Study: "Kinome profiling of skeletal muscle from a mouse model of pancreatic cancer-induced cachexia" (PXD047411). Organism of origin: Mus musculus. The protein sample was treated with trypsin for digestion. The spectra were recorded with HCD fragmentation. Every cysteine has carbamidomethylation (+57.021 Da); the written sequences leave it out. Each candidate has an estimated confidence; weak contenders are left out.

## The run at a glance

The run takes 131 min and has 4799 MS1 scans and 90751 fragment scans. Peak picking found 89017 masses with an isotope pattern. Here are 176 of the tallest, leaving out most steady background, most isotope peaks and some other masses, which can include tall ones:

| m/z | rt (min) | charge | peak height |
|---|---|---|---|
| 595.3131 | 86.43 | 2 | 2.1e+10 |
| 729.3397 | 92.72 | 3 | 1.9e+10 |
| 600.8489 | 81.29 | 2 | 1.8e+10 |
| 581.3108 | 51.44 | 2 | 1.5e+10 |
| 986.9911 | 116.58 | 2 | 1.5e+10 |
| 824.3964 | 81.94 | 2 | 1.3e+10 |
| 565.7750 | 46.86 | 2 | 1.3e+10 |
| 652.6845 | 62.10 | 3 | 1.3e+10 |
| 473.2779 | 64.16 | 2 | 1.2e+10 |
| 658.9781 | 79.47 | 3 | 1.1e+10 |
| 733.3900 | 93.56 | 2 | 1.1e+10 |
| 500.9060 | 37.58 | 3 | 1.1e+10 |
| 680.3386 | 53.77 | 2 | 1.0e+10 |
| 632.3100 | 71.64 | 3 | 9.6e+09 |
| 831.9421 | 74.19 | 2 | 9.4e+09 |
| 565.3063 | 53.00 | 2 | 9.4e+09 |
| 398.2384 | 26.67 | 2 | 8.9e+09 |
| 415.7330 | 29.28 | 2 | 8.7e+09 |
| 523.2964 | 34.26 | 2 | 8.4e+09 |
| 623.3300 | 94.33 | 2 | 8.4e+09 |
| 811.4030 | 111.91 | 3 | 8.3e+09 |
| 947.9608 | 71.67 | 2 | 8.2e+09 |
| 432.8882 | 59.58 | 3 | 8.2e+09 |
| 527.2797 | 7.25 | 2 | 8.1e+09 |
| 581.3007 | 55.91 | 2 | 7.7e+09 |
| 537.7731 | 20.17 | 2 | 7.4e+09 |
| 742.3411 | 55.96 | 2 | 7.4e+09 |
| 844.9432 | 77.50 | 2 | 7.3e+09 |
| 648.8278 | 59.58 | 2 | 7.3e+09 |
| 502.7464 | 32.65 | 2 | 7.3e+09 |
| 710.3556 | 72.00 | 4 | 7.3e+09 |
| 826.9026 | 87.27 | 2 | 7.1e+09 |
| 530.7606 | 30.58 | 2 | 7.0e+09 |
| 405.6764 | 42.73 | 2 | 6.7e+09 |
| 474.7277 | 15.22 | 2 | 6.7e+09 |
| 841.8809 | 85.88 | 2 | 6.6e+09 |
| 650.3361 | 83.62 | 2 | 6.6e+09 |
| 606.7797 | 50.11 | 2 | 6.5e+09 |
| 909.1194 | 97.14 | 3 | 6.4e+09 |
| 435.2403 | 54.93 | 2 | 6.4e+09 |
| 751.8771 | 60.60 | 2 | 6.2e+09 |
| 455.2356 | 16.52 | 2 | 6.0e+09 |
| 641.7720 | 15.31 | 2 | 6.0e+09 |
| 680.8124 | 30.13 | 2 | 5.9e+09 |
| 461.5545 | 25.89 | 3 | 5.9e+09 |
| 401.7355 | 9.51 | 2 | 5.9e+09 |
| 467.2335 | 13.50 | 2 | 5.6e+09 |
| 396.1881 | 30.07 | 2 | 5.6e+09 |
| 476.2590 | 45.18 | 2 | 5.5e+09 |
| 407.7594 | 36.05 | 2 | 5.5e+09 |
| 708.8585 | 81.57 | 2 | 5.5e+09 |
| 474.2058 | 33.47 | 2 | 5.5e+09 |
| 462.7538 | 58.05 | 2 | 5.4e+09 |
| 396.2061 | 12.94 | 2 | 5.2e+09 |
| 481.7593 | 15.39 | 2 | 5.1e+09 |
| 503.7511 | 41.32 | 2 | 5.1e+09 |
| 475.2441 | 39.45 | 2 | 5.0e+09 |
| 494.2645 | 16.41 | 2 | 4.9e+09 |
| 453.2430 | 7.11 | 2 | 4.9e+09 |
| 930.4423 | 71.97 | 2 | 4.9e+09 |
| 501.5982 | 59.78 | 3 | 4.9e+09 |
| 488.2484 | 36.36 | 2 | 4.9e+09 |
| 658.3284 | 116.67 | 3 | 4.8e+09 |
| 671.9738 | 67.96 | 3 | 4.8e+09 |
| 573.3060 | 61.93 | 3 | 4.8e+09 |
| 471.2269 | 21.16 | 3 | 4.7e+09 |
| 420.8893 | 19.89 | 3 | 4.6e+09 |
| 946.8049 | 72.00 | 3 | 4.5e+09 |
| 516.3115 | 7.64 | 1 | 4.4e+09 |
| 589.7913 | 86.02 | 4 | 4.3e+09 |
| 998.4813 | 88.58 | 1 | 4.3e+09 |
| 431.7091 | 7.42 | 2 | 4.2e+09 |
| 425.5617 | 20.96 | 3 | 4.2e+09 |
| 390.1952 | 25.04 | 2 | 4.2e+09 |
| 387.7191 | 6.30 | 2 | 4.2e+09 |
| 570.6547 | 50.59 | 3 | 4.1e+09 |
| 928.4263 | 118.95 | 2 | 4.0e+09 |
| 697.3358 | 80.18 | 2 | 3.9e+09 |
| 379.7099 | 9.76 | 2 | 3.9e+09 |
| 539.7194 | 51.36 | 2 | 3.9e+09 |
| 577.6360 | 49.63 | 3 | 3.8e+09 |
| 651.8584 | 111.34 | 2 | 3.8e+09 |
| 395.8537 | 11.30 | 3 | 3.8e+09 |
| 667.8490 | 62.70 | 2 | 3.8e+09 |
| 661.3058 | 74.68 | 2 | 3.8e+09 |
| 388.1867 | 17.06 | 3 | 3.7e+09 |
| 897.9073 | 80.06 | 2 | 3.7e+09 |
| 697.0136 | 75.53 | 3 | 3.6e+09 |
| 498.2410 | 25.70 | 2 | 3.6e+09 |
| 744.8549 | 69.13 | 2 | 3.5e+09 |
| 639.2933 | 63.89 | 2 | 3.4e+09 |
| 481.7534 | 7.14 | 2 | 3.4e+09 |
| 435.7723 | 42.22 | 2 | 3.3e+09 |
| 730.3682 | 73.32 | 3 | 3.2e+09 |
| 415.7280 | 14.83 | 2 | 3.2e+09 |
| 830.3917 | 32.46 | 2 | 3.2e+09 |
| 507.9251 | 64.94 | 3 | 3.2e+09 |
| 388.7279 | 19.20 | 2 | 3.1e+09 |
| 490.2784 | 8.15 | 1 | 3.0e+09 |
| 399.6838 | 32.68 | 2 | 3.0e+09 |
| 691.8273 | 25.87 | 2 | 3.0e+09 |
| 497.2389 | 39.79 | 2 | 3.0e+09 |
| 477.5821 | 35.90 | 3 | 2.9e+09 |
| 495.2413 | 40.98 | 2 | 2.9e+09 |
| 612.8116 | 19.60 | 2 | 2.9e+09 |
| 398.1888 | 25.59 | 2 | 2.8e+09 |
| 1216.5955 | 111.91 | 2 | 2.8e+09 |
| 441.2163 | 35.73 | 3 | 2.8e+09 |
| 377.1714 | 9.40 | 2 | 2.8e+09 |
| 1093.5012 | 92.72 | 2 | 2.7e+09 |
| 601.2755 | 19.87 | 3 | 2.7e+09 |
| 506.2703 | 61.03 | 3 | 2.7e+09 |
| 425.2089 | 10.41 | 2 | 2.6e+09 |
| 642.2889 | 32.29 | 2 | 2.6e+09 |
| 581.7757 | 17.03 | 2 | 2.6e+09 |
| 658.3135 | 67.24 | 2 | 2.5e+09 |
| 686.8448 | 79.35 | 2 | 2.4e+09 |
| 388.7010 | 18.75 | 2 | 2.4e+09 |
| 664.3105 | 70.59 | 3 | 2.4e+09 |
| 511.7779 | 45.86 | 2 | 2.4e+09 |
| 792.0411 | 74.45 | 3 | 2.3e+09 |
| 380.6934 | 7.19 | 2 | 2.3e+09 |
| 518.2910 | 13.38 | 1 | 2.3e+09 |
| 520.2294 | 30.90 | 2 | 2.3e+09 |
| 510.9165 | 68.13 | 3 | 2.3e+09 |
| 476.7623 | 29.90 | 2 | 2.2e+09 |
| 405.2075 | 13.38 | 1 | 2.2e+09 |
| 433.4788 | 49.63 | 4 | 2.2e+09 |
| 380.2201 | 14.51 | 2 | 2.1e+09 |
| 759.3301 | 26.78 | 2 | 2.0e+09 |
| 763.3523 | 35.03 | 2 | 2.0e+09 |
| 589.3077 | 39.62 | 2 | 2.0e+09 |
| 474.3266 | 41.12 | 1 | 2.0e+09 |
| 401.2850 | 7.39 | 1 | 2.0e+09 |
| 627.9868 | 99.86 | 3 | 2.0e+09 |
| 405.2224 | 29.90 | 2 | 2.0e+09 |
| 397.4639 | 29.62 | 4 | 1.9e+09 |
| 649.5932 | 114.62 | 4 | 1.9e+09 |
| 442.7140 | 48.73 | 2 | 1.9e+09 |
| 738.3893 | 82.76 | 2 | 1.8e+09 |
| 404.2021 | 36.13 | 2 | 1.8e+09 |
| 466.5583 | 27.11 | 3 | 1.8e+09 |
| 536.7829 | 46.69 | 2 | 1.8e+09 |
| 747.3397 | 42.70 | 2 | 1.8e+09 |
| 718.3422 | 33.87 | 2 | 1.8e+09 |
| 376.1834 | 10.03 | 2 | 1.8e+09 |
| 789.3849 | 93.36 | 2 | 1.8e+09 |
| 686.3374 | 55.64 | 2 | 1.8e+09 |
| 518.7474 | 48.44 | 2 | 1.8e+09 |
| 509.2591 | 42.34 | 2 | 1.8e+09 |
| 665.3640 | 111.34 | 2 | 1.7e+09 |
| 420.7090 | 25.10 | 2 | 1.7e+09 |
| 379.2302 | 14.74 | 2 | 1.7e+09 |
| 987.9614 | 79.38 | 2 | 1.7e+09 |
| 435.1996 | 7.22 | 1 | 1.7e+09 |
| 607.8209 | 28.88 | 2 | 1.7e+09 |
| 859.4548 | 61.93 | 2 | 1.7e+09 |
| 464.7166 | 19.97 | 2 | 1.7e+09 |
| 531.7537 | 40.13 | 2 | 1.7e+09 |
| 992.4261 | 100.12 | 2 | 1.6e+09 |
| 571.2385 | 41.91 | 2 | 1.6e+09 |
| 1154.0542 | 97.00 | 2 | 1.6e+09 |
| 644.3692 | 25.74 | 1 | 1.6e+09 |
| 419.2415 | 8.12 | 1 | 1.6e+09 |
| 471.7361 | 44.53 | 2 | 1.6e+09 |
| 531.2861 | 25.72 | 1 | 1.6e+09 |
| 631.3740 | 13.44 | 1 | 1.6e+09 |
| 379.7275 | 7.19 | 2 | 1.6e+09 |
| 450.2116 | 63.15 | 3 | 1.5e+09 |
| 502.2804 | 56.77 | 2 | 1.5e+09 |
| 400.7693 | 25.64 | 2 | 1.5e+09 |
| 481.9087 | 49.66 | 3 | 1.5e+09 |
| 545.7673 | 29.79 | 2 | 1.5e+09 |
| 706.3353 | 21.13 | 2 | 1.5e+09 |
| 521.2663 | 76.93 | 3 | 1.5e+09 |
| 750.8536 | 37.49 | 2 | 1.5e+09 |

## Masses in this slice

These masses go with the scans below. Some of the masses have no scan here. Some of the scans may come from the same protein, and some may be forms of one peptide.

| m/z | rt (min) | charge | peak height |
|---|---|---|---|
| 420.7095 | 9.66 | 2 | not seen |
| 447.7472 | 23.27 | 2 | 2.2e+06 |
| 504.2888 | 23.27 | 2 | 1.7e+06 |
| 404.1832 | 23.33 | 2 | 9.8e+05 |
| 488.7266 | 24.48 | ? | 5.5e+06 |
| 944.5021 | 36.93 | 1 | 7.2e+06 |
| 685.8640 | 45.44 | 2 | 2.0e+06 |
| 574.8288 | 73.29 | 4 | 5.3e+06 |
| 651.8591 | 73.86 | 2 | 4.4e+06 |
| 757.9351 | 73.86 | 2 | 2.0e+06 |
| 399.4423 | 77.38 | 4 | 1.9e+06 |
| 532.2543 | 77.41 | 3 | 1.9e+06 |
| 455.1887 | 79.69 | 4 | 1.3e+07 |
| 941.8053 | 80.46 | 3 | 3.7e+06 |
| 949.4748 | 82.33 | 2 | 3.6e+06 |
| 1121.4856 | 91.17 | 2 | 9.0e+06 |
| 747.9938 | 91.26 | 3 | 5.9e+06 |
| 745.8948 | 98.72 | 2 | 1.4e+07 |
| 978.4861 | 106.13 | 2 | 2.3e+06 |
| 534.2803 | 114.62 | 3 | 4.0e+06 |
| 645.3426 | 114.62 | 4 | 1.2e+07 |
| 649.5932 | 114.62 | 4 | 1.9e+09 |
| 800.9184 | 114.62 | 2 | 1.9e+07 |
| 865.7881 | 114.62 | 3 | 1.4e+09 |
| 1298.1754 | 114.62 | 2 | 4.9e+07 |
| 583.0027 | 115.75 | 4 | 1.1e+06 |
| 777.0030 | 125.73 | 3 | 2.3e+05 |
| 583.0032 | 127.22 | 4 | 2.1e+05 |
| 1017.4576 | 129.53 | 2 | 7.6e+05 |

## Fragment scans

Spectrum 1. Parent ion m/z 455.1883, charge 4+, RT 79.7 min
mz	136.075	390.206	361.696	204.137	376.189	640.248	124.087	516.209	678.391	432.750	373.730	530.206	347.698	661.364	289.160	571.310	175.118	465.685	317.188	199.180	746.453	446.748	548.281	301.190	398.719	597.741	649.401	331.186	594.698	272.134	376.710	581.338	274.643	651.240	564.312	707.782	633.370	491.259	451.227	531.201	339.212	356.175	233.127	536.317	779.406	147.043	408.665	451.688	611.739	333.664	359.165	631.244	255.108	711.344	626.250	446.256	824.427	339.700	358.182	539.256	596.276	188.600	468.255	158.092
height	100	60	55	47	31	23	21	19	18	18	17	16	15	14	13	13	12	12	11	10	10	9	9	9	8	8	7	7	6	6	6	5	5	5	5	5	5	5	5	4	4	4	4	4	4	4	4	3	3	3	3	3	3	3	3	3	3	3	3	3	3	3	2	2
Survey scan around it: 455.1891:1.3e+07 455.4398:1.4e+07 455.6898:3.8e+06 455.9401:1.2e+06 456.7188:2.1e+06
Putative peptide: LISWYDNEYGYSNR + a calcium ion in place of two protons (+37.947 Da) (site open)
Confidence in the match: tentative
Source protein: Glyceraldehyde-3-phosphate dehydrogenase (Gapdh, P16858), if the peptide is right
Fragment matches:
* 136.08 = imm Y
* 158.09 = y1-NH3+
* 175.12 = y1+
* 188.60 = y3++
* 199.18 = a2+
* 272.13 = y2-NH3+
* 289.16 = y2+
* 358.18 = y3-H2O+
* 359.17 = y3-NH3+
* 376.19 = y3+
* 539.26 = y4+
* 596.28 = y5+

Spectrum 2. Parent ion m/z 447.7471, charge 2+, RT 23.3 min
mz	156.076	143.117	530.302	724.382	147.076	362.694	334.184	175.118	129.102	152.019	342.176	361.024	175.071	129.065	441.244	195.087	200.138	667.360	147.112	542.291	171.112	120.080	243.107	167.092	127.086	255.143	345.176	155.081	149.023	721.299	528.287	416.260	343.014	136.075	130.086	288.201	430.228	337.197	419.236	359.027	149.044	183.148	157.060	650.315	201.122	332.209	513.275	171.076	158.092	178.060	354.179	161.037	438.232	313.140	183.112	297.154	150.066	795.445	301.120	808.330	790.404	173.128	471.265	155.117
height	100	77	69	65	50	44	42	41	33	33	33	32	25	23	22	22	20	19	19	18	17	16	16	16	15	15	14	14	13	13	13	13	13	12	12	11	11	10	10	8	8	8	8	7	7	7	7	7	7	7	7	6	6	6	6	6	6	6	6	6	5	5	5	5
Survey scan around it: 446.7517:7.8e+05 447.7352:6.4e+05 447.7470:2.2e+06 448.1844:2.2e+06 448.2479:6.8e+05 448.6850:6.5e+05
Putative peptide: GLGHNQIR
Confidence in the match: firm
Source protein: Biglycan (Bgn, P28653)
Fragment matches:
* 143.12 = a2+
* 158.09 = y1-NH3+
* 171.11 = b2+
* 175.12 = y1+
* 200.14 = a3+
* 288.20 = y2+
* 334.18 = y5++
* 354.18 = y6-NH3++
* 362.69 = y6++
* 416.26 = y3+
* 419.24 = y7++
* 513.28 = y4-NH3+
* 530.30 = y4+
* 667.36 = y5+
* 724.38 = y6+

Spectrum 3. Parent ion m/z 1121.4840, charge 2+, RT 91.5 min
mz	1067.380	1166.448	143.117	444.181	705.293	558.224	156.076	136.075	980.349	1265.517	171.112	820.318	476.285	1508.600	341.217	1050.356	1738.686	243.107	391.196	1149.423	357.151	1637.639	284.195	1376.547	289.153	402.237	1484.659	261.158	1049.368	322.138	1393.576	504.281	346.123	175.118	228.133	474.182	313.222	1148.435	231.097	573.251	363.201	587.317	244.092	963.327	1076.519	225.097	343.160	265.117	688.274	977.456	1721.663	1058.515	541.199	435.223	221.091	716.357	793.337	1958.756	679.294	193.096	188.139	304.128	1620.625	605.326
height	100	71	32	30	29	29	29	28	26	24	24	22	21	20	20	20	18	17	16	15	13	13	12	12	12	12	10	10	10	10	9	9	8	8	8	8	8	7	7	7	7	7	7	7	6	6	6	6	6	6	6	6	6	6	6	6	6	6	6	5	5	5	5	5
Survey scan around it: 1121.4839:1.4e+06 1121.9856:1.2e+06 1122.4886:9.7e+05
Putative peptide: GILGYTEDQVVSCDFNSNSH
Confidence in the match: firm
Source protein: Glyceraldehyde-3-phosphate dehydrogenase (Gapdh, P16858)
Fragment matches:
* 136.08 = imm Y
* 143.12 = a2+
* 156.08 = y1+
* 171.11 = b2+
* 193.10 = int GY-CO
* 221.09 = int GY
* 225.10 = y2-H2O+
* 228.13 = int QV
* 231.10 = int TE
* 243.11 = y2+
* 244.09 = int DQ
* 265.12 = int YT
* 284.20 = b3+
* 304.13 = int GYT-H2O
* 313.22 = a4+
* 322.14 = int GYT
* 341.22 = b4+
* 343.16 = int DQV
* 346.12 = int TED
* 357.15 = y3+
* 435.22 = int LGYT
* 444.18 = y4+
* 474.18 = int TEDQ
* 476.29 = a5+
* 504.28 = b5+
* 541.20 = y5-NH3+
* 558.22 = y5+
* 587.32 = b6-H2O+
* 605.33 = b6+
* 705.29 = y6+
* 716.36 = b7-H2O+
* 820.32 = y7+
* 963.33 = y8-NH3+
* 977.46 = b9+
* 980.35 = y8+
* 1049.37 = y9-H2O+
* 1050.36 = y9-NH3+
* 1058.52 = b10-H2O+
* 1067.38 = y9+
* 1076.52 = b10+
* 1148.44 = y10-H2O+
* 1149.42 = y10-NH3+
* 1166.45 = y10+
* 1265.52 = y11+
* 1376.55 = y12-NH3+
* 1393.58 = y12+
* 1508.60 = y13+
* 1620.63 = y14-NH3+
* 1637.64 = y14+
* 1721.66 = y15-NH3+
* 1738.69 = y15+
* 1958.76 = y17+

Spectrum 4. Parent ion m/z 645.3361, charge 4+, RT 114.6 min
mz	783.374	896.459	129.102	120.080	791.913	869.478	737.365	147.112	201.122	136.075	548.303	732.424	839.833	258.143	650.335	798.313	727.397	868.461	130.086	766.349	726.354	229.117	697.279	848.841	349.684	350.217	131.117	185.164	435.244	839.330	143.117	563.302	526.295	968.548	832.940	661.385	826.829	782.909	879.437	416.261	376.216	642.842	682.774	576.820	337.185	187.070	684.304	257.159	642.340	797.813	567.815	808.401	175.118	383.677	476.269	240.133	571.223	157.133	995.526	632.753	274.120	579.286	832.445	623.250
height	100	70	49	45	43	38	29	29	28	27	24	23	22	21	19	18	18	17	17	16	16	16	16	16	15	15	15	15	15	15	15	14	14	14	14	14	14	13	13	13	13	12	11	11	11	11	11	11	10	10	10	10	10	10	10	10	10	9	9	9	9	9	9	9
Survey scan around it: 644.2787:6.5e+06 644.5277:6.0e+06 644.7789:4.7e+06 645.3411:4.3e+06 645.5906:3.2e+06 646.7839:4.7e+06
Putative peptide: no confident match

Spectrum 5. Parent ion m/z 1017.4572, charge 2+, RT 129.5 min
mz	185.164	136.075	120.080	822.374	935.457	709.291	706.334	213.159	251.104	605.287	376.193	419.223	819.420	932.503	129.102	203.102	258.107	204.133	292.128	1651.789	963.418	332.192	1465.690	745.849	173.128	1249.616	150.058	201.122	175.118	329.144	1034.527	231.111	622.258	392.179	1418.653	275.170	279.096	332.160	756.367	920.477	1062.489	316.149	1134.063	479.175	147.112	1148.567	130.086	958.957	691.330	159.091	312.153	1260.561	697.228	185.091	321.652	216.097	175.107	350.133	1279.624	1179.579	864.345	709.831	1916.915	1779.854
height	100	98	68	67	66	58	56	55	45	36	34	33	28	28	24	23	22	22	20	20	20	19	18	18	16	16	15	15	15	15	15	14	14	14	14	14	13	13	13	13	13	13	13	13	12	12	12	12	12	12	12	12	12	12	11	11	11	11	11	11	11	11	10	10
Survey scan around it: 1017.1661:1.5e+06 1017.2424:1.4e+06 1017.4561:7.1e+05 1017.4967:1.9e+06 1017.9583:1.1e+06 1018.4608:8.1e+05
Putative peptide: WGEAGAEYVVESTGVFTTM
Confidence in the match: good
Source protein: Glyceraldehyde-3-phosphate dehydrogenase (Gapdh, P16858)
Fragment matches:
* 120.08 = imm F
* 136.08 = imm Y
* 150.06 = y1+
* 159.09 = imm W
* 251.10 = y2+
* 258.11 = int GEA
* 316.15 = int VES
* 329.14 = int EAGA
* 392.18 = int EYV
* 756.37 = y7+
* 864.35 = b8+
* 963.42 = b9+
* 1062.49 = b10+
* 1260.56 = b12-H2O+

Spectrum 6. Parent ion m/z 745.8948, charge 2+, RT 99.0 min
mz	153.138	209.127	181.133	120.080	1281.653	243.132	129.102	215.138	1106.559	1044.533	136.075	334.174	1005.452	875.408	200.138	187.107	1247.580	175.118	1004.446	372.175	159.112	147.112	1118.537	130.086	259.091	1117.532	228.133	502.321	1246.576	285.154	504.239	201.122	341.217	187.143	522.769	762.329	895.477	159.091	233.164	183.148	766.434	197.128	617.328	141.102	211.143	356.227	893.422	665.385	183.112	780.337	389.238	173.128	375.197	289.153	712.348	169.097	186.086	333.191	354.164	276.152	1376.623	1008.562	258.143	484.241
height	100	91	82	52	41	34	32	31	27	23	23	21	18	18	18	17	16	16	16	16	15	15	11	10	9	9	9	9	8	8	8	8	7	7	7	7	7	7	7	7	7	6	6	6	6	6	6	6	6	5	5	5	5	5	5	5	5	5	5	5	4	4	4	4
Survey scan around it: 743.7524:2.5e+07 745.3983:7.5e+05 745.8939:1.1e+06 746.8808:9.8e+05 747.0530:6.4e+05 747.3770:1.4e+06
Putative peptide: SVFLPADTVVEWK
Confidence in the match: fair
Source protein: Starch-binding domain-containing protein 1 (Stbd1, Q8C7E7), if the peptide is right
Fragment matches:
* 120.08 = imm F
* 129.10 = y1-H2O+
* 130.09 = y1-NH3+
* 147.11 = y1+
* 159.09 = imm W
* 159.11 = a2+
* 169.10 = b2-H2O+
* 187.11 = b2+
* 333.19 = y2+
* 334.17 = b3+
* 522.77 = y9++
* 1044.53 = y9+

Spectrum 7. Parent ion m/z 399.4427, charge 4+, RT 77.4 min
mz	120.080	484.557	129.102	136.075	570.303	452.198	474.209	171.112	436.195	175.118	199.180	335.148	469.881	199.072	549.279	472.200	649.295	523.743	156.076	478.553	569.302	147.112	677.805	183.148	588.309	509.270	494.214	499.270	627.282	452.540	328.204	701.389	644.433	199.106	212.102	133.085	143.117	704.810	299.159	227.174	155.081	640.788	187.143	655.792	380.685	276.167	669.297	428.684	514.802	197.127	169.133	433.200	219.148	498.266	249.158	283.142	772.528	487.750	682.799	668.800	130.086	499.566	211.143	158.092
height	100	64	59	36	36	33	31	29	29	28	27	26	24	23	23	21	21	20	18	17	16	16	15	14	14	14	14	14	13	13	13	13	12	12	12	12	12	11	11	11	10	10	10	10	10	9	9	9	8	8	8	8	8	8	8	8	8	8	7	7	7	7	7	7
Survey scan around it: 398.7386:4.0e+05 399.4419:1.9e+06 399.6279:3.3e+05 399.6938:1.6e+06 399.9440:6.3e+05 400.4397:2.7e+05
Putative peptide: VPTPNVSVVDLTCR plus a calcium ion in place of two protons (+37.947 Da), site not determined
Confidence in the match: good
Source protein: Glyceraldehyde-3-phosphate dehydrogenase (Gapdh, P16858) (or a close relative)
Fragment matches:
* 158.09 = y1-NH3+
* 169.13 = a2+
* 175.12 = y1+
* 197.13 = b2+
* 335.15 = y2+
* 436.20 = y3+
* 494.21 = y8++
* 509.27 = b5+
* 549.28 = y4+
* 640.79 = y11-NH3++
* 649.30 = y11++

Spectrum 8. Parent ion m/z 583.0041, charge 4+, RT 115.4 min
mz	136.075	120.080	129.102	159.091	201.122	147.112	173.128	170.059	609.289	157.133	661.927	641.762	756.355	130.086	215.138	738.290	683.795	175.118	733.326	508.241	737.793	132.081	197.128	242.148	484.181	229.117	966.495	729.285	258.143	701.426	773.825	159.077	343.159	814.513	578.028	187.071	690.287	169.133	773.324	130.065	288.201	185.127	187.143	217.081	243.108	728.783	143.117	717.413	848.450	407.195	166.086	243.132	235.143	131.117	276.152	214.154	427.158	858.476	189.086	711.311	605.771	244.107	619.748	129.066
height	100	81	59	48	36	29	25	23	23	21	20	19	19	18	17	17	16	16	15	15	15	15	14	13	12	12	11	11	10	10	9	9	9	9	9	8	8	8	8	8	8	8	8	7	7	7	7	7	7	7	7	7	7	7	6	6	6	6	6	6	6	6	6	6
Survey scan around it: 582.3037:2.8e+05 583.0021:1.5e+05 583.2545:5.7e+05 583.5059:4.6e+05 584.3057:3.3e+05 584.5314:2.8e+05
Putative peptide: WGEAGAEYVVESTGVFTTMEK, carrying a calcium ion in place of two protons (+37.947 Da) at an undetermined site
Confidence in the match: tentative
Source protein: Glyceraldehyde-3-phosphate dehydrogenase (Gapdh, P16858), if the peptide is right
Fragment matches:
* 120.08 = imm F
* 129.10 = y1-H2O+
* 130.09 = y1-NH3+
* 136.08 = imm Y
* 147.11 = y1+
* 159.09 = imm W
* 244.11 = b2+
* 258.14 = y2-H2O+
* 276.15 = y2+
* 407.20 = y3+
* 508.24 = y4+
* 609.29 = y5+
* 683.80 = y12++
* 733.33 = y13++
* 756.36 = y6+

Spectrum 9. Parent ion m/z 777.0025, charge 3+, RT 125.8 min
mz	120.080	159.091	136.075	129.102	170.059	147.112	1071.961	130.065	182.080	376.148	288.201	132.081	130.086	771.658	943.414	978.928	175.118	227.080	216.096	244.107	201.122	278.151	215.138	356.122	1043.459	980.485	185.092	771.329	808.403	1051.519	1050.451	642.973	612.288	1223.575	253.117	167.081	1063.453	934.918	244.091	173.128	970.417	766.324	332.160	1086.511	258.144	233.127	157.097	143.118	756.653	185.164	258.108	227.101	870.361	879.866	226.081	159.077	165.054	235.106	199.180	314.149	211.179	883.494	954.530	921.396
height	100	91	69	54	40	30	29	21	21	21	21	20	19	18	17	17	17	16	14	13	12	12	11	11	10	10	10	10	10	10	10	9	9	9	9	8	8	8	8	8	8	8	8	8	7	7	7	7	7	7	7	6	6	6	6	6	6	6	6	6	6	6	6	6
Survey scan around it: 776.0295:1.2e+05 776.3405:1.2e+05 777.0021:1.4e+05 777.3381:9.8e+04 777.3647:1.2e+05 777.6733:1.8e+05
Putative peptide: WGEAGAEYVVESTGVFTTMEK plus a calcium ion in place of two protons (+37.947 Da), site not determined
Confidence in the match: tentative
Source protein: Glyceraldehyde-3-phosphate dehydrogenase (Gapdh, P16858), if the peptide is right
Fragment matches:
* 120.08 = imm F
* 129.10 = y1-H2O+
* 130.09 = y1-NH3+
* 136.08 = imm Y
* 147.11 = y1+
* 157.10 = int GV
* 159.08 = int TG
* 159.09 = imm W
* 244.11 = b2+
* 258.11 = int GEA
* 258.14 = y2-H2O+
* 771.33 = precursor-NH3+++
* 771.66 = precursor-NH3+++ iso1
* 943.41 = y17++
* 970.42 = y18-NH3++
* 978.93 = y18++
* 1043.46 = y19++
* 1063.45 = y20-NH3++
* 1071.96 = y20++

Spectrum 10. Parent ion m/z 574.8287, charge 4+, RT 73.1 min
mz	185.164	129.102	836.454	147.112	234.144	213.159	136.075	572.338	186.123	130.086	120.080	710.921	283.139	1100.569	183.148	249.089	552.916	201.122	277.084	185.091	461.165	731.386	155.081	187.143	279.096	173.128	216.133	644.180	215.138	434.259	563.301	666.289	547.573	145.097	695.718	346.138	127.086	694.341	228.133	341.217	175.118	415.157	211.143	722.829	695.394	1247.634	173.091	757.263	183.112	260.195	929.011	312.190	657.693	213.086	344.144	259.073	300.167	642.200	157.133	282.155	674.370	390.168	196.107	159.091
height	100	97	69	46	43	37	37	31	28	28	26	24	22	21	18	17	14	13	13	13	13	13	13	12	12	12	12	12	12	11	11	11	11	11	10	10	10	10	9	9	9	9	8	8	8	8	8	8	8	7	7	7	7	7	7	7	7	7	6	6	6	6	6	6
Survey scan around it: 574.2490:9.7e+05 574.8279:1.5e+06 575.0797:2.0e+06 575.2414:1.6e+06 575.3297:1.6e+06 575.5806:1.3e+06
Putative peptide: LVINGKPITIFQERDPTNIK
Confidence in the match: firm
Source protein: Glyceraldehyde-3-phosphate dehydrogenase (Gapdh, P16858)
Fragment matches:
* 120.08 = imm F
* 129.10 = y1-H2O+
* 130.09 = y1-NH3+
* 147.11 = y1+
* 185.16 = a2+
* 213.16 = b2+
* 260.20 = y2+
* 300.17 = int NGK
* 312.19 = int PIT
* 572.34 = y5+
* 657.69 = y17+++
* 731.39 = y12++
* 836.45 = y14++
* 929.01 = y16++
* 1100.57 = y9+
* 1247.63 = y10+

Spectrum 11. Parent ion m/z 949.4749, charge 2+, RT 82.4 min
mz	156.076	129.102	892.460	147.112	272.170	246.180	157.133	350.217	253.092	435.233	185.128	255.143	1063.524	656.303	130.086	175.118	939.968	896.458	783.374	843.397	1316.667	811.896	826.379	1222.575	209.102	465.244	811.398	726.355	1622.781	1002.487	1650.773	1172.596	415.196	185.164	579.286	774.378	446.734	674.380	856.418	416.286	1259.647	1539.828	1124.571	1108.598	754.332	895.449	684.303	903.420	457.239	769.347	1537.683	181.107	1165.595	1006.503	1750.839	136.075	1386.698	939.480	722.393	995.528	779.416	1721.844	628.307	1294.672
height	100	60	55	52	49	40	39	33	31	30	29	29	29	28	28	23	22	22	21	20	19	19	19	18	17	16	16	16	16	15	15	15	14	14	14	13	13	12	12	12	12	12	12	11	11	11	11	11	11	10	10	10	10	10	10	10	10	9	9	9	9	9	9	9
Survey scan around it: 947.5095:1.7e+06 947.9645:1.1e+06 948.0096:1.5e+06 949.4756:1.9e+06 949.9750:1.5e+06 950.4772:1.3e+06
Putative peptide: VIHDNFGIVEGLM[+15.9949]TTVH
Confidence in the match: firm
Source protein: Glyceraldehyde-3-phosphate dehydrogenase (Gapdh, P16858)
Fragment matches:
* 156.08 = y1+
* 185.16 = a2+
* 255.14 = y2+
* 350.22 = b3+
* 457.24 = y4+
* 465.24 = b4+
* 579.29 = b5+
* 726.36 = b6+
* 774.38 = y7+
* 783.37 = b7+
* 811.40 = y15-CH4SO++
* 811.90 = y15-CH4SO++ iso1
* 843.40 = y15++
* 896.46 = b8+
* 903.42 = y8+
* 995.53 = b9+
* 1002.49 = y9+
* 1108.60 = y11-CH4SO+
* 1124.57 = b10+
* 1172.60 = y11+
* 1294.67 = b12+

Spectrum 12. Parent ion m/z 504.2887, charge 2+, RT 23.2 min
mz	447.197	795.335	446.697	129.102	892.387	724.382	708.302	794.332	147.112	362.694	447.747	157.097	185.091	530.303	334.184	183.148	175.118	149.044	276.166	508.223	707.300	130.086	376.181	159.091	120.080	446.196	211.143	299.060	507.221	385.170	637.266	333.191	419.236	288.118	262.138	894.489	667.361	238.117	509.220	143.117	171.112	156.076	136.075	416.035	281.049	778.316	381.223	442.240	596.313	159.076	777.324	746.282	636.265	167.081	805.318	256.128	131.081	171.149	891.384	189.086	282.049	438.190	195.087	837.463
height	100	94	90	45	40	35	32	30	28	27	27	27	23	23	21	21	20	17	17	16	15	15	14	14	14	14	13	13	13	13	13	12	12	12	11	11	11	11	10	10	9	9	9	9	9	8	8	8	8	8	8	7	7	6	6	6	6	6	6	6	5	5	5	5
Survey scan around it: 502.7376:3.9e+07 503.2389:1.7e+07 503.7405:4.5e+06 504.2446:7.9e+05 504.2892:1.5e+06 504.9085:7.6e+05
Compared with scan 2, the neutral mass is about 113.08 Da heavier. The two peak together, so the shorter may have broken off the longer in the ion source. The peaks in common include scan 2's y1+, y4+, y5+, y5++, y6+, y6++ and y7++.
Putative peptide: LGLGHNQIR
Confidence in the match: firm
Source protein: Biglycan (Bgn, P28653)
Fragment matches:
* 143.12 = a2+
* 171.11 = b2+
* 175.12 = y1+
* 334.18 = y5++
* 362.69 = y6++
* 419.24 = y7++
* 447.75 = y8++
* 530.30 = y4+
* 667.36 = y5+
* 724.38 = y6+
* 837.46 = y7+
* 894.49 = y8+
Probably co-isolated: IPSAEMNDK (2+), giving y1+ 147.11, b2+ 211.14, y2+ 262.14, y3+ 376.18, y4+ 507.22, y5+ 636.27, y6+ 707.30, y7+ 794.33, y8+ 891.38

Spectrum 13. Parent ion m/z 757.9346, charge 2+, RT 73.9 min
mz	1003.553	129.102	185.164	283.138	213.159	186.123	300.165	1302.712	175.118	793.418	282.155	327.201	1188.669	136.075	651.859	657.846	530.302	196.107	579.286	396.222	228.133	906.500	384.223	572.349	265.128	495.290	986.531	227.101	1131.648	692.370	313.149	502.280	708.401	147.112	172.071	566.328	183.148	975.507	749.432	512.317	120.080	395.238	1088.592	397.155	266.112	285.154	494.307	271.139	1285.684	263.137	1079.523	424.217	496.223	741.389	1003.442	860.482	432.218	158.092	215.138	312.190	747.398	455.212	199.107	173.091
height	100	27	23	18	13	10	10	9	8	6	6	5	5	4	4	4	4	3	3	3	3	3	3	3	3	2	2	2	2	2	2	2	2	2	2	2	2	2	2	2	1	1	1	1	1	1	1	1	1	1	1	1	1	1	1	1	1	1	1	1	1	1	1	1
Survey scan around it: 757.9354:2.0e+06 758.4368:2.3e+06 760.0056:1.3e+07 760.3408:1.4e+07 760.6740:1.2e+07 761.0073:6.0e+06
Putative peptide: VINGKPITIFQER
Confidence in the match: firm
Source protein: Glyceraldehyde-3-phosphate dehydrogenase (Gapdh, P16858)
Fragment matches:
* 120.08 = imm F
* 158.09 = y1-NH3+
* 172.07 = int NG
* 175.12 = y1+
* 185.16 = a2+
* 186.12 = int GK
* 213.16 = b2+
* 215.14 = int IT
* 228.13 = int IN
* 285.15 = int ING
* 300.17 = int NGK
* 312.19 = int PIT
* 327.20 = b3+
* 384.22 = b4+
* 432.22 = y3+
* 494.31 = b5-H2O+
* 495.29 = b5-NH3+
* 502.28 = y8++
* 512.32 = b5+
* 566.33 = y9++
* 579.29 = y4+
* 651.86 = y11++
* 692.37 = y5+
* 708.40 = y12++
* 793.42 = y6+
* 906.50 = y7+
* 986.53 = y8-NH3+
* 1003.55 = y8+
* 1131.65 = y9+
* 1188.67 = y10+
* 1285.68 = y11-NH3+
* 1302.71 = y11+

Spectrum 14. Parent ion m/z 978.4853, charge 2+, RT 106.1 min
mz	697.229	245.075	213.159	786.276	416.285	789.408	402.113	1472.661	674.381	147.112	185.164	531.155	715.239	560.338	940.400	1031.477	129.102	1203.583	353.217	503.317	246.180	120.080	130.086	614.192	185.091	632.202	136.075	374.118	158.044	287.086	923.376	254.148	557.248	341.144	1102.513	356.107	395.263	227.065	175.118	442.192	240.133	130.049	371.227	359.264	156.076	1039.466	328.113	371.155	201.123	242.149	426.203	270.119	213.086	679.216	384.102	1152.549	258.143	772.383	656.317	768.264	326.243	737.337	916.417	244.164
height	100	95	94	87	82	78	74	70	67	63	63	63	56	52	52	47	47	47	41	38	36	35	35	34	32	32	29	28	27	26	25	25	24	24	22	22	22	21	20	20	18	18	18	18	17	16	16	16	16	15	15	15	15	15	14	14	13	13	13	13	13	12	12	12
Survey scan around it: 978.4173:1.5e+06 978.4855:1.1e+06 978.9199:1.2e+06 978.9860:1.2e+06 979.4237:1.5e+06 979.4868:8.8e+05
Putative peptide: VIISAPSADAPMFVMGVNH
Confidence in the match: firm
Source protein: Glyceraldehyde-3-phosphate dehydrogenase (Gapdh, P16858)
Fragment matches:
* 120.08 = imm F
* 156.08 = y1+
* 185.16 = a2+
* 213.16 = b2+
* 270.12 = y2+
* 326.24 = b3+
* 371.16 = int PSAD
* 395.26 = b4-H2O+
* 442.19 = int PSADA
* 557.25 = y5+
* 656.32 = y6+
* 1031.48 = y9+
* 1102.51 = y10+
* 1472.66 = y14+

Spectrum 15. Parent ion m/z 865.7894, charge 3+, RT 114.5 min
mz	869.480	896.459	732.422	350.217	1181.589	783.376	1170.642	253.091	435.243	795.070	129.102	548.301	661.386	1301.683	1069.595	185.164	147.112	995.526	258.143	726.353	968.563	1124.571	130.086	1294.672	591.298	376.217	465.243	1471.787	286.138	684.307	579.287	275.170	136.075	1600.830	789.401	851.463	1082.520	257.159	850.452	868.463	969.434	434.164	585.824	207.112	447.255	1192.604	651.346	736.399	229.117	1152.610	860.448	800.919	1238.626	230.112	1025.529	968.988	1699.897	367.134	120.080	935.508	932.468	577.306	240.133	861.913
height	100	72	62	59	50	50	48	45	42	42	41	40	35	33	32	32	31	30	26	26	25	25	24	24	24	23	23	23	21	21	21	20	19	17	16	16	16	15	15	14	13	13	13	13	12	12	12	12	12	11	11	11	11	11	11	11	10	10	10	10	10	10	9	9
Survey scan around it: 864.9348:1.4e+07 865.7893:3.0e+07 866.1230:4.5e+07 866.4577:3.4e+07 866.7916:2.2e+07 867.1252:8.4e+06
Compared with scan 11, the neutral mass is about 697.41 Da heavier. The peaks in common include that scan's b4+, b5+, b6+, b7+, b8+, b9+, b10+ and b12+. Shifted by that mass: scan 11's y7+ to 1471.79 (y14+ here), y8+ to 1600.83 (y15+ here), y9+ to 1699.90 (y16+ here).
Putative peptide: VIHDNFGIVEGLMTTVHAITATQK
Confidence in the match: firm
Source protein: Glyceraldehyde-3-phosphate dehydrogenase (Gapdh, P16858)
Fragment matches:
* 120.08 = imm F
* 129.10 = y1-H2O+
* 130.09 = y1-NH3+
* 147.11 = y1+
* 185.16 = a2+
* 229.12 = int VE
* 230.11 = int TQ
* 253.09 = int HD
* 257.16 = y2-H2O+
* 258.14 = y2-NH3+
* 275.17 = y2+
* 286.14 = int VEG
* 350.22 = b3+
* 367.13 = int HDN
* 376.22 = y3+
* 434.16 = int DNFG
* 435.24 = y8++
* 447.26 = y4+
* 465.24 = b4+
* 548.30 = y5+
* 577.31 = y11-NH3++
* 579.29 = b5+
* 585.82 = y11++
* 591.30 = b11++
* 651.35 = y12++
* 661.39 = y6+
* 726.35 = b6+
* 732.42 = y7+
* 736.40 = y14++
* 783.38 = b7+
* 795.07 = y22+++
* 800.92 = y15++
* 850.45 = y16++
* 851.46 = y8-H2O+
* 868.46 = a8+
* 869.48 = y8+
* 896.46 = b8+
* 932.47 = b17++
* 935.51 = y18++
* 995.53 = b9+
* 1069.60 = y10+
* 1124.57 = b10+
* 1170.64 = y11+
* 1181.59 = b11+
* 1294.67 = b12+
* 1301.68 = y12+
* 1471.79 = y14+
* 1600.83 = y15+
* 1699.90 = y16+

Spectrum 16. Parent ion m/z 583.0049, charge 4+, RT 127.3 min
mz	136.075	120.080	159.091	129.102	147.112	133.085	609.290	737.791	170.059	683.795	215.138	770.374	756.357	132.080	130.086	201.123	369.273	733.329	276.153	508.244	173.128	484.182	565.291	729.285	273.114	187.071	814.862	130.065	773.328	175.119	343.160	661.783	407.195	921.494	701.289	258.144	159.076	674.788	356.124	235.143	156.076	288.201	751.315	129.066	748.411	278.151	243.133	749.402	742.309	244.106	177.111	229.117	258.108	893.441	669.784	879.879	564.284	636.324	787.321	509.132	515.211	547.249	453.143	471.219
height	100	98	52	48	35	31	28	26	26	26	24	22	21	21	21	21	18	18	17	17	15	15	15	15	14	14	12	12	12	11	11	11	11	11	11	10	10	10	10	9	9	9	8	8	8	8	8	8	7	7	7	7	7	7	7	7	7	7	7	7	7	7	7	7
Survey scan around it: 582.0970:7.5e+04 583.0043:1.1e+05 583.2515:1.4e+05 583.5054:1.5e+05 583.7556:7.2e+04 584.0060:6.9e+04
Putative peptide: WGEAGAEYVVESTGVFTTMEK, carrying a potassium ion in place of a proton (+37.956 Da) at an undetermined site
Confidence in the match: good
Source protein: Glyceraldehyde-3-phosphate dehydrogenase (Gapdh, P16858)
Fragment matches:
* 120.08 = imm F
* 129.07 = int AG
* 129.10 = y1-H2O+
* 130.09 = y1-NH3+
* 136.08 = imm Y
* 147.11 = y1+
* 159.08 = int TG
* 159.09 = imm W
* 187.07 = int GE
* 244.11 = b2+
* 258.11 = int GEA
* 258.14 = y2-H2O+
* 276.15 = y2+
* 407.20 = y3+
* 508.24 = y4+
* 609.29 = y5+
* 674.79 = y12-H2O++
* 683.80 = y12++
* 701.29 = b7+
* 733.33 = y13++
* 756.36 = y6+
* 814.86 = y14++

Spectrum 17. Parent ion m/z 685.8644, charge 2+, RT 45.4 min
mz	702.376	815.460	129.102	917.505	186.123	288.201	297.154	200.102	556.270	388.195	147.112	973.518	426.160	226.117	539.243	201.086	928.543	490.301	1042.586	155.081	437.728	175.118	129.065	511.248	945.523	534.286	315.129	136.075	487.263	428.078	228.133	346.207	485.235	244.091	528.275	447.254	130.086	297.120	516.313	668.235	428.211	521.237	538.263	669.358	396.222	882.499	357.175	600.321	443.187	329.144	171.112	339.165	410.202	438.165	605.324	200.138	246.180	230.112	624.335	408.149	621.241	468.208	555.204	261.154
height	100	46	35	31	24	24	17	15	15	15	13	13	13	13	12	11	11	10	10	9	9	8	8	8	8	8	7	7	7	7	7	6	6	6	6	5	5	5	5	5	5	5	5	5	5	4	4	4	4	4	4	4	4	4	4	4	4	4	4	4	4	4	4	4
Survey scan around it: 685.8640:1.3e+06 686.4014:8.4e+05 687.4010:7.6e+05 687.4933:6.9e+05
Putative peptide: GAAQ[+0.9840]NIIPASTGAAK
Confidence in the match: firm
Source protein: Glyceraldehyde-3-phosphate dehydrogenase (Gapdh, P16858)
Fragment matches:
* 129.07 = b2+
* 129.10 = y1-H2O+
* 130.09 = y1-NH3+
* 147.11 = y1+
* 200.10 = b3+
* 200.14 = y2-H2O+
* 201.09 = int AQ[+0.9840]
* 228.13 = int NI
* 230.11 = int TGA
* 244.09 = int Q[+0.9840]N
* 315.13 = int AQ[+0.9840]N
* 329.14 = b4+
* 346.21 = y4+
* 357.18 = int Q[+0.9840]NI
* 426.16 = b5-NH3+
* 428.21 = int AQ[+0.9840]NI
* 443.19 = b5+
* 447.25 = y5+
* 485.24 = int PASTGA
* 528.28 = a6+
* 534.29 = y6+
* 538.26 = b6-H2O+
* 539.24 = b6-NH3+
* 556.27 = b6+
* 605.32 = y7+
* 669.36 = b7+
* 702.38 = y8+
* 815.46 = y9+
* 928.54 = y10+
* 1042.59 = y11+

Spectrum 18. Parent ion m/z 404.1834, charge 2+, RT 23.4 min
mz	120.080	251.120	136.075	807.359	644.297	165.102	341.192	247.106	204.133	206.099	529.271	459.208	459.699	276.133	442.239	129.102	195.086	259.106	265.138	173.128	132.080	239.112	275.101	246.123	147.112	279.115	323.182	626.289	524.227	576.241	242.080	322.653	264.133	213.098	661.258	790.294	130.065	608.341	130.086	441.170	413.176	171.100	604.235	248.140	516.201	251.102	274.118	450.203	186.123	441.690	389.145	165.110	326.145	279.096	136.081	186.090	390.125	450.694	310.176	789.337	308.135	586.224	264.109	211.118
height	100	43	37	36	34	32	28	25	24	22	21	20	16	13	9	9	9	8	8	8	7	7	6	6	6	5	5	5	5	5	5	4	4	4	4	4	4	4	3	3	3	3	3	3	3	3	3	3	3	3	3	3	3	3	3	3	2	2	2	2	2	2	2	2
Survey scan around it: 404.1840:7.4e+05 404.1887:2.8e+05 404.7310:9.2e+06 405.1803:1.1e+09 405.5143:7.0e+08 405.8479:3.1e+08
Putative peptide: YDSTHGK
Confidence in the match: firm
Source protein: Glyceraldehyde-3-phosphate dehydrogenase (Gapdh, P16858)
Fragment matches:
* 129.10 = y1-H2O+
* 130.09 = y1-NH3+
* 136.08 = imm Y
* 147.11 = y1+
* 186.12 = y2-H2O+
* 204.13 = y2+
* 251.10 = a2+
* 265.14 = y5++
* 279.10 = b2+
* 308.14 = int STH-H2O
* 322.65 = y6++
* 323.18 = y3-H2O+
* 326.15 = int STH
* 341.19 = y3+
* 441.17 = int DSTH
* 442.24 = y4+
* 529.27 = y5+
* 576.24 = a5+
* 586.22 = b5-H2O+
* 604.24 = b5+
* 626.29 = y6-H2O+
* 644.30 = y6+
* 661.26 = b6+
* 807.36 = precursor+

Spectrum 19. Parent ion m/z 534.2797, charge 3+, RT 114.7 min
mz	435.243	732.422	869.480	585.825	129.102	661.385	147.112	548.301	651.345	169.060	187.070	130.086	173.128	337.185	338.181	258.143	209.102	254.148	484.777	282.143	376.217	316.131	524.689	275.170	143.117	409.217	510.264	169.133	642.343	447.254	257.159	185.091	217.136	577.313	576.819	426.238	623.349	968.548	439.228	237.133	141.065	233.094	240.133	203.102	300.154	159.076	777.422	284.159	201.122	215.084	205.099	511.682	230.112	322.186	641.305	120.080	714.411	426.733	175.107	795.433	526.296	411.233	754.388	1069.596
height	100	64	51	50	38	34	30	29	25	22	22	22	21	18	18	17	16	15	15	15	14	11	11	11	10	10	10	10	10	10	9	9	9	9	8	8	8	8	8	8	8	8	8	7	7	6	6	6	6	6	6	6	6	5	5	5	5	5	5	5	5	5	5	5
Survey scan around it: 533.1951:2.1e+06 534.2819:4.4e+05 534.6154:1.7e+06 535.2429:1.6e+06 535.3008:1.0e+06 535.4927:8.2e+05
Relative to scan 15, this peptide measures about 994.53 Da lighter. The two peak together, so the shorter may have broken off the longer in the ion source. The peaks in common include scan 15's y5+, y6+, y7+, y8+, y8++, y10+, y11++ and y12++.
Putative peptide: EGLMTTVHAITATQK
Confidence in the match: firm
Source protein: Glyceraldehyde-3-phosphate dehydrogenase (Gapdh, P16858)
Fragment matches:
* 129.10 = y1-H2O+
* 130.09 = y1-NH3+
* 147.11 = y1+
* 159.08 = a2+
* 169.06 = b2-H2O+
* 173.13 = int TV-CO
* 175.11 = int TT-CO
* 185.09 = int TT-H2O
* 187.07 = b2+
* 201.12 = int TV
* 203.10 = int TT
* 205.10 = int MT-CO
* 209.10 = int HA
* 215.08 = int MT-H2O
* 230.11 = int TQ
* 233.09 = int MT
* 237.13 = int VH
* 257.16 = y2-H2O+
* 258.14 = y2-NH3+
* 275.17 = y2+
* 282.14 = b3-H2O+
* 300.15 = b3+
* 322.19 = int HAI
* 338.18 = int TVH
* 376.22 = y3+
* 409.22 = int TVHA
* 426.24 = y8-H2O++
* 426.73 = y8-NH3++
* 435.24 = y8++
* 439.23 = int TTVH
* 447.25 = y4+
* 484.78 = y9++
* 526.30 = y10-H2O++
* 548.30 = y5+
* 576.82 = y11-H2O++
* 577.31 = y11-NH3++
* 585.83 = y11++
* 642.34 = y12-H2O++
* 651.35 = y12++
* 661.39 = y6+
* 714.41 = y7-H2O+
* 732.42 = y7+
* 869.48 = y8+
* 968.55 = y9+
* 1069.60 = y10+

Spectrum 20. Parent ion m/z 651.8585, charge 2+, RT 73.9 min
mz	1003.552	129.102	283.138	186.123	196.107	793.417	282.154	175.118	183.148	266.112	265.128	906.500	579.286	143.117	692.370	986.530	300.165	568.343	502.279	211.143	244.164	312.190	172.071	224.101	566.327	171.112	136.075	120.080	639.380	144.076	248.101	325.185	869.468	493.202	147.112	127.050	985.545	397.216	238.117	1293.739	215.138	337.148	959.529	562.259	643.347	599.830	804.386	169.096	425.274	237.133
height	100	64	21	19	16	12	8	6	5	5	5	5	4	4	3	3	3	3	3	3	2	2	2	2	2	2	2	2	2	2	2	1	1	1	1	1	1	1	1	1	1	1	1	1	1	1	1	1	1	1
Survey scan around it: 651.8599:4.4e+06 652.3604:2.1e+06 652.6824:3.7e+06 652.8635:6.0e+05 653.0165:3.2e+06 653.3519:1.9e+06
Against scan 13, the neutral mass is about 212.15 Da lighter. The two peak together, so the shorter may have broken off the longer in the ion source. Recurring here: that scan's y1+, y4+, y5+, y6+, y7+, y8+, y8++ and y9++. Shifted by that mass: that scan's b4+ to 172.07 (b2+ here), b5+ to 300.17 (b3+ here).
Putative peptide: NGKPITIFQER
Confidence in the match: firm
Source protein: Glyceraldehyde-3-phosphate dehydrogenase (Gapdh, P16858)
Fragment matches:
* 120.08 = imm F
* 144.08 = a2+
* 172.07 = b2+
* 175.12 = y1+
* 183.15 = int PI-CO
* 186.12 = int GK
* 211.14 = int PI
* 215.14 = int IT
* 282.15 = b3-H2O+
* 283.14 = b3-NH3+
* 300.17 = b3+
* 312.19 = int PIT
* 397.22 = b4+
* 425.27 = int PITI
* 502.28 = y8++
* 562.26 = y4-NH3+
* 566.33 = y9++
* 579.29 = y4+
* 643.35 = precursor-NH3++
* 692.37 = y5+
* 793.42 = y6+
* 906.50 = y7+
* 985.55 = y8-H2O+
* 986.53 = y8-NH3+
* 1003.55 = y8+

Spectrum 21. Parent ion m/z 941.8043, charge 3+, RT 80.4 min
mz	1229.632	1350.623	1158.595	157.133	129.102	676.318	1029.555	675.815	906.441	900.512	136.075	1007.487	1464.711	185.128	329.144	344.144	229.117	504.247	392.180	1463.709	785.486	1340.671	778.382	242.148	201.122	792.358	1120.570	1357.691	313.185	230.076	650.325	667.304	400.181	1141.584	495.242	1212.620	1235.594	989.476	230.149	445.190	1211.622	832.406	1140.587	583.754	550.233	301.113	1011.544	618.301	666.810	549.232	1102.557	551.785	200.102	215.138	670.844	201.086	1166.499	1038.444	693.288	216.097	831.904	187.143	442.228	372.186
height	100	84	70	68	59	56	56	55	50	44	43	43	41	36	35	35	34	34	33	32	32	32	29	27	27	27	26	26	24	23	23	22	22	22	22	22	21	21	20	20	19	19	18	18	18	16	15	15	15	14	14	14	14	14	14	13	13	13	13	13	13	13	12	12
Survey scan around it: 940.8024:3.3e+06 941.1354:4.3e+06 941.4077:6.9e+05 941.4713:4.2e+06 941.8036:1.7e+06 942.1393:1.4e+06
Putative peptide: LALAETFCLNCGILALDEPTTNLDR isolated at M+3
Confidence in the match: tentative
Source protein: DNA repair protein RAD50 (Rad50, P70388), if the peptide is right
Fragment matches:
* 157.13 = a2+
* 185.13 = b2+
* 670.84 = y12-NH3++
* 906.44 = b8+
* 1340.67 = y12-NH3+
* 1350.62 = b12+
* 1357.69 = y12+
* 1463.71 = b13+
* 1464.71 = b13+ iso1

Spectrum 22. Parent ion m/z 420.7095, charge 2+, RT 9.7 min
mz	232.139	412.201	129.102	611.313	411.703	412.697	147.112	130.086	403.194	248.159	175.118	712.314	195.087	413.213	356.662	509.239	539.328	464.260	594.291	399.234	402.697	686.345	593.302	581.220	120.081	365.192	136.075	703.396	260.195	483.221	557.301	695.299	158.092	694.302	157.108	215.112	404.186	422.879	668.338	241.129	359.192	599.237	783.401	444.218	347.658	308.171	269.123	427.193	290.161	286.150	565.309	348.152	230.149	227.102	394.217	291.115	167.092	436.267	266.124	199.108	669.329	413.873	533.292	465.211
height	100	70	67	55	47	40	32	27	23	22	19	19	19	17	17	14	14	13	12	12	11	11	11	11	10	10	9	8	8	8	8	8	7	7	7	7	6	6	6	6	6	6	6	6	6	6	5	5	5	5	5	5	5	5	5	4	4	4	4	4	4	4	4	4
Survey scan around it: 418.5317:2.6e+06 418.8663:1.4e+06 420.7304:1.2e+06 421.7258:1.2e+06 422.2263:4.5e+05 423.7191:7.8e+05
Putative peptide: KTM[+15.9949]SETK
Confidence in the match: good
Source protein: Coiled-coil domain containing 168 (Ccdc168, A0A571BEV2)
Fragment matches:
* 129.10 = y1-H2O+
* 130.09 = y1-NH3+
* 147.11 = y1+
* 230.15 = b2+
* 248.16 = y2+
* 347.66 = b6++
* 348.15 = y6-NH3++
* 356.66 = y6++
* 359.19 = y3-H2O+
* 411.70 = precursor-H2O++
* 694.30 = b6+
* 712.31 = y6+

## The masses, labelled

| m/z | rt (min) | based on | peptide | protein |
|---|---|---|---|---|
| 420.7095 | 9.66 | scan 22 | KTM[+15.9949]SETK | Ccdc168 |
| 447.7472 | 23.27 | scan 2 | GLGHNQIR | Bgn |
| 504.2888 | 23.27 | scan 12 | LGLGHNQIR | Bgn |
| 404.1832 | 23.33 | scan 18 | YDSTHGK | Gapdh |
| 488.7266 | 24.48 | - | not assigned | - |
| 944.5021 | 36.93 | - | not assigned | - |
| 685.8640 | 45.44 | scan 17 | GAAQ[+0.9840]NIIPASTGAAK | Gapdh |
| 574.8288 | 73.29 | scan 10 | LVINGKPITIFQERDPTNIK | Gapdh |
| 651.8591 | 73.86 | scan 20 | NGKPITIFQER | Gapdh |
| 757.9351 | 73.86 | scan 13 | VINGKPITIFQER | Gapdh |
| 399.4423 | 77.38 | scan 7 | VPTPNVSVVDLTCR plus a calcium ion in place of two protons (+37.947 Da), site not determined | Gapdh (or a close relative) |
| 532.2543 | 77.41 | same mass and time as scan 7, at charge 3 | VPTPNVSVVDLTCR with a calcium ion in place of two protons (+37.947 Da) (unlocalised) | Gapdh (or a close relative) |
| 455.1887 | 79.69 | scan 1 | LISWYDNEYGYSNR plus a calcium ion in place of two protons (+37.947 Da), site not determined (only a guess) | Gapdh, if the peptide is right |
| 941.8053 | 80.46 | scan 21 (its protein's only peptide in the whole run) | LALAETFCLNCGILALDEPTTNLDR isolated at M+3 (only a guess) | Rad50, if the peptide is right (rests on one peptide) |
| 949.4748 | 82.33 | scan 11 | VIHDNFGIVEGLM[+15.9949]TTVH | Gapdh |
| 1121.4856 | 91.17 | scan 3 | GILGYTEDQVVSCDFNSNSH | Gapdh |
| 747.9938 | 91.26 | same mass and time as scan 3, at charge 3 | GILGYTEDQVVSCDFNSNSH | Gapdh |
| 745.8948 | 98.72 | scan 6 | SVFLPADTVVEWK (uncertain) | Stbd1, if the peptide is right |
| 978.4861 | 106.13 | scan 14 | VIISAPSADAPMFVMGVNH | Gapdh |
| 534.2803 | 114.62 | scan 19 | EGLMTTVHAITATQK | Gapdh |
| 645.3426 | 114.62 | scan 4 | not assigned | - |
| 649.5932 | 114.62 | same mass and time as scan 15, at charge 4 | VIHDNFGIVEGLMTTVHAITATQK | Gapdh |
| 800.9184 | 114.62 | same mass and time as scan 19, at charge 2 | EGLMTTVHAITATQK | Gapdh |
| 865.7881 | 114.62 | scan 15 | VIHDNFGIVEGLMTTVHAITATQK | Gapdh |
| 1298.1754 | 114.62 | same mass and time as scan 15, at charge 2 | VIHDNFGIVEGLMTTVHAITATQK | Gapdh |
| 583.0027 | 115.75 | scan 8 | WGEAGAEYVVESTGVFTTMEK with a calcium ion in place of two protons (+37.947 Da); the site is not settled (only a guess) | Gapdh, if the peptide is right |
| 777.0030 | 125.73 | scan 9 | WGEAGAEYVVESTGVFTTMEK and a calcium ion in place of two protons (+37.947 Da), position not fixed by the fragments (only a guess) | Gapdh, if the peptide is right |
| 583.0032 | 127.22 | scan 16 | WGEAGAEYVVESTGVFTTMEK with a potassium ion in place of a proton (+37.956 Da) (unlocalised) | Gapdh |
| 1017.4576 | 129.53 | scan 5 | WGEAGAEYVVESTGVFTTM | Gapdh |

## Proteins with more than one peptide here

- Scans 2 and 12: 2 peptides of Biglycan (Bgn, P28653). These scans cover residues 259-267 of its 369 residues.
- Scans 3, 5, 7, 10, 11, 13, 14, 15, 16, 17, 18, 19 and 20: 13 peptides of Glyceraldehyde-3-phosphate dehydrogenase (Gapdh, P16858). These scans cover residues 47-53, 65-105, 117-135, 161-184, 199-213, 233-246 and 270-289 of its 333 residues. 1 of the peptides could also come from a close relative. Scans 1, 8 and 9 may belong here too.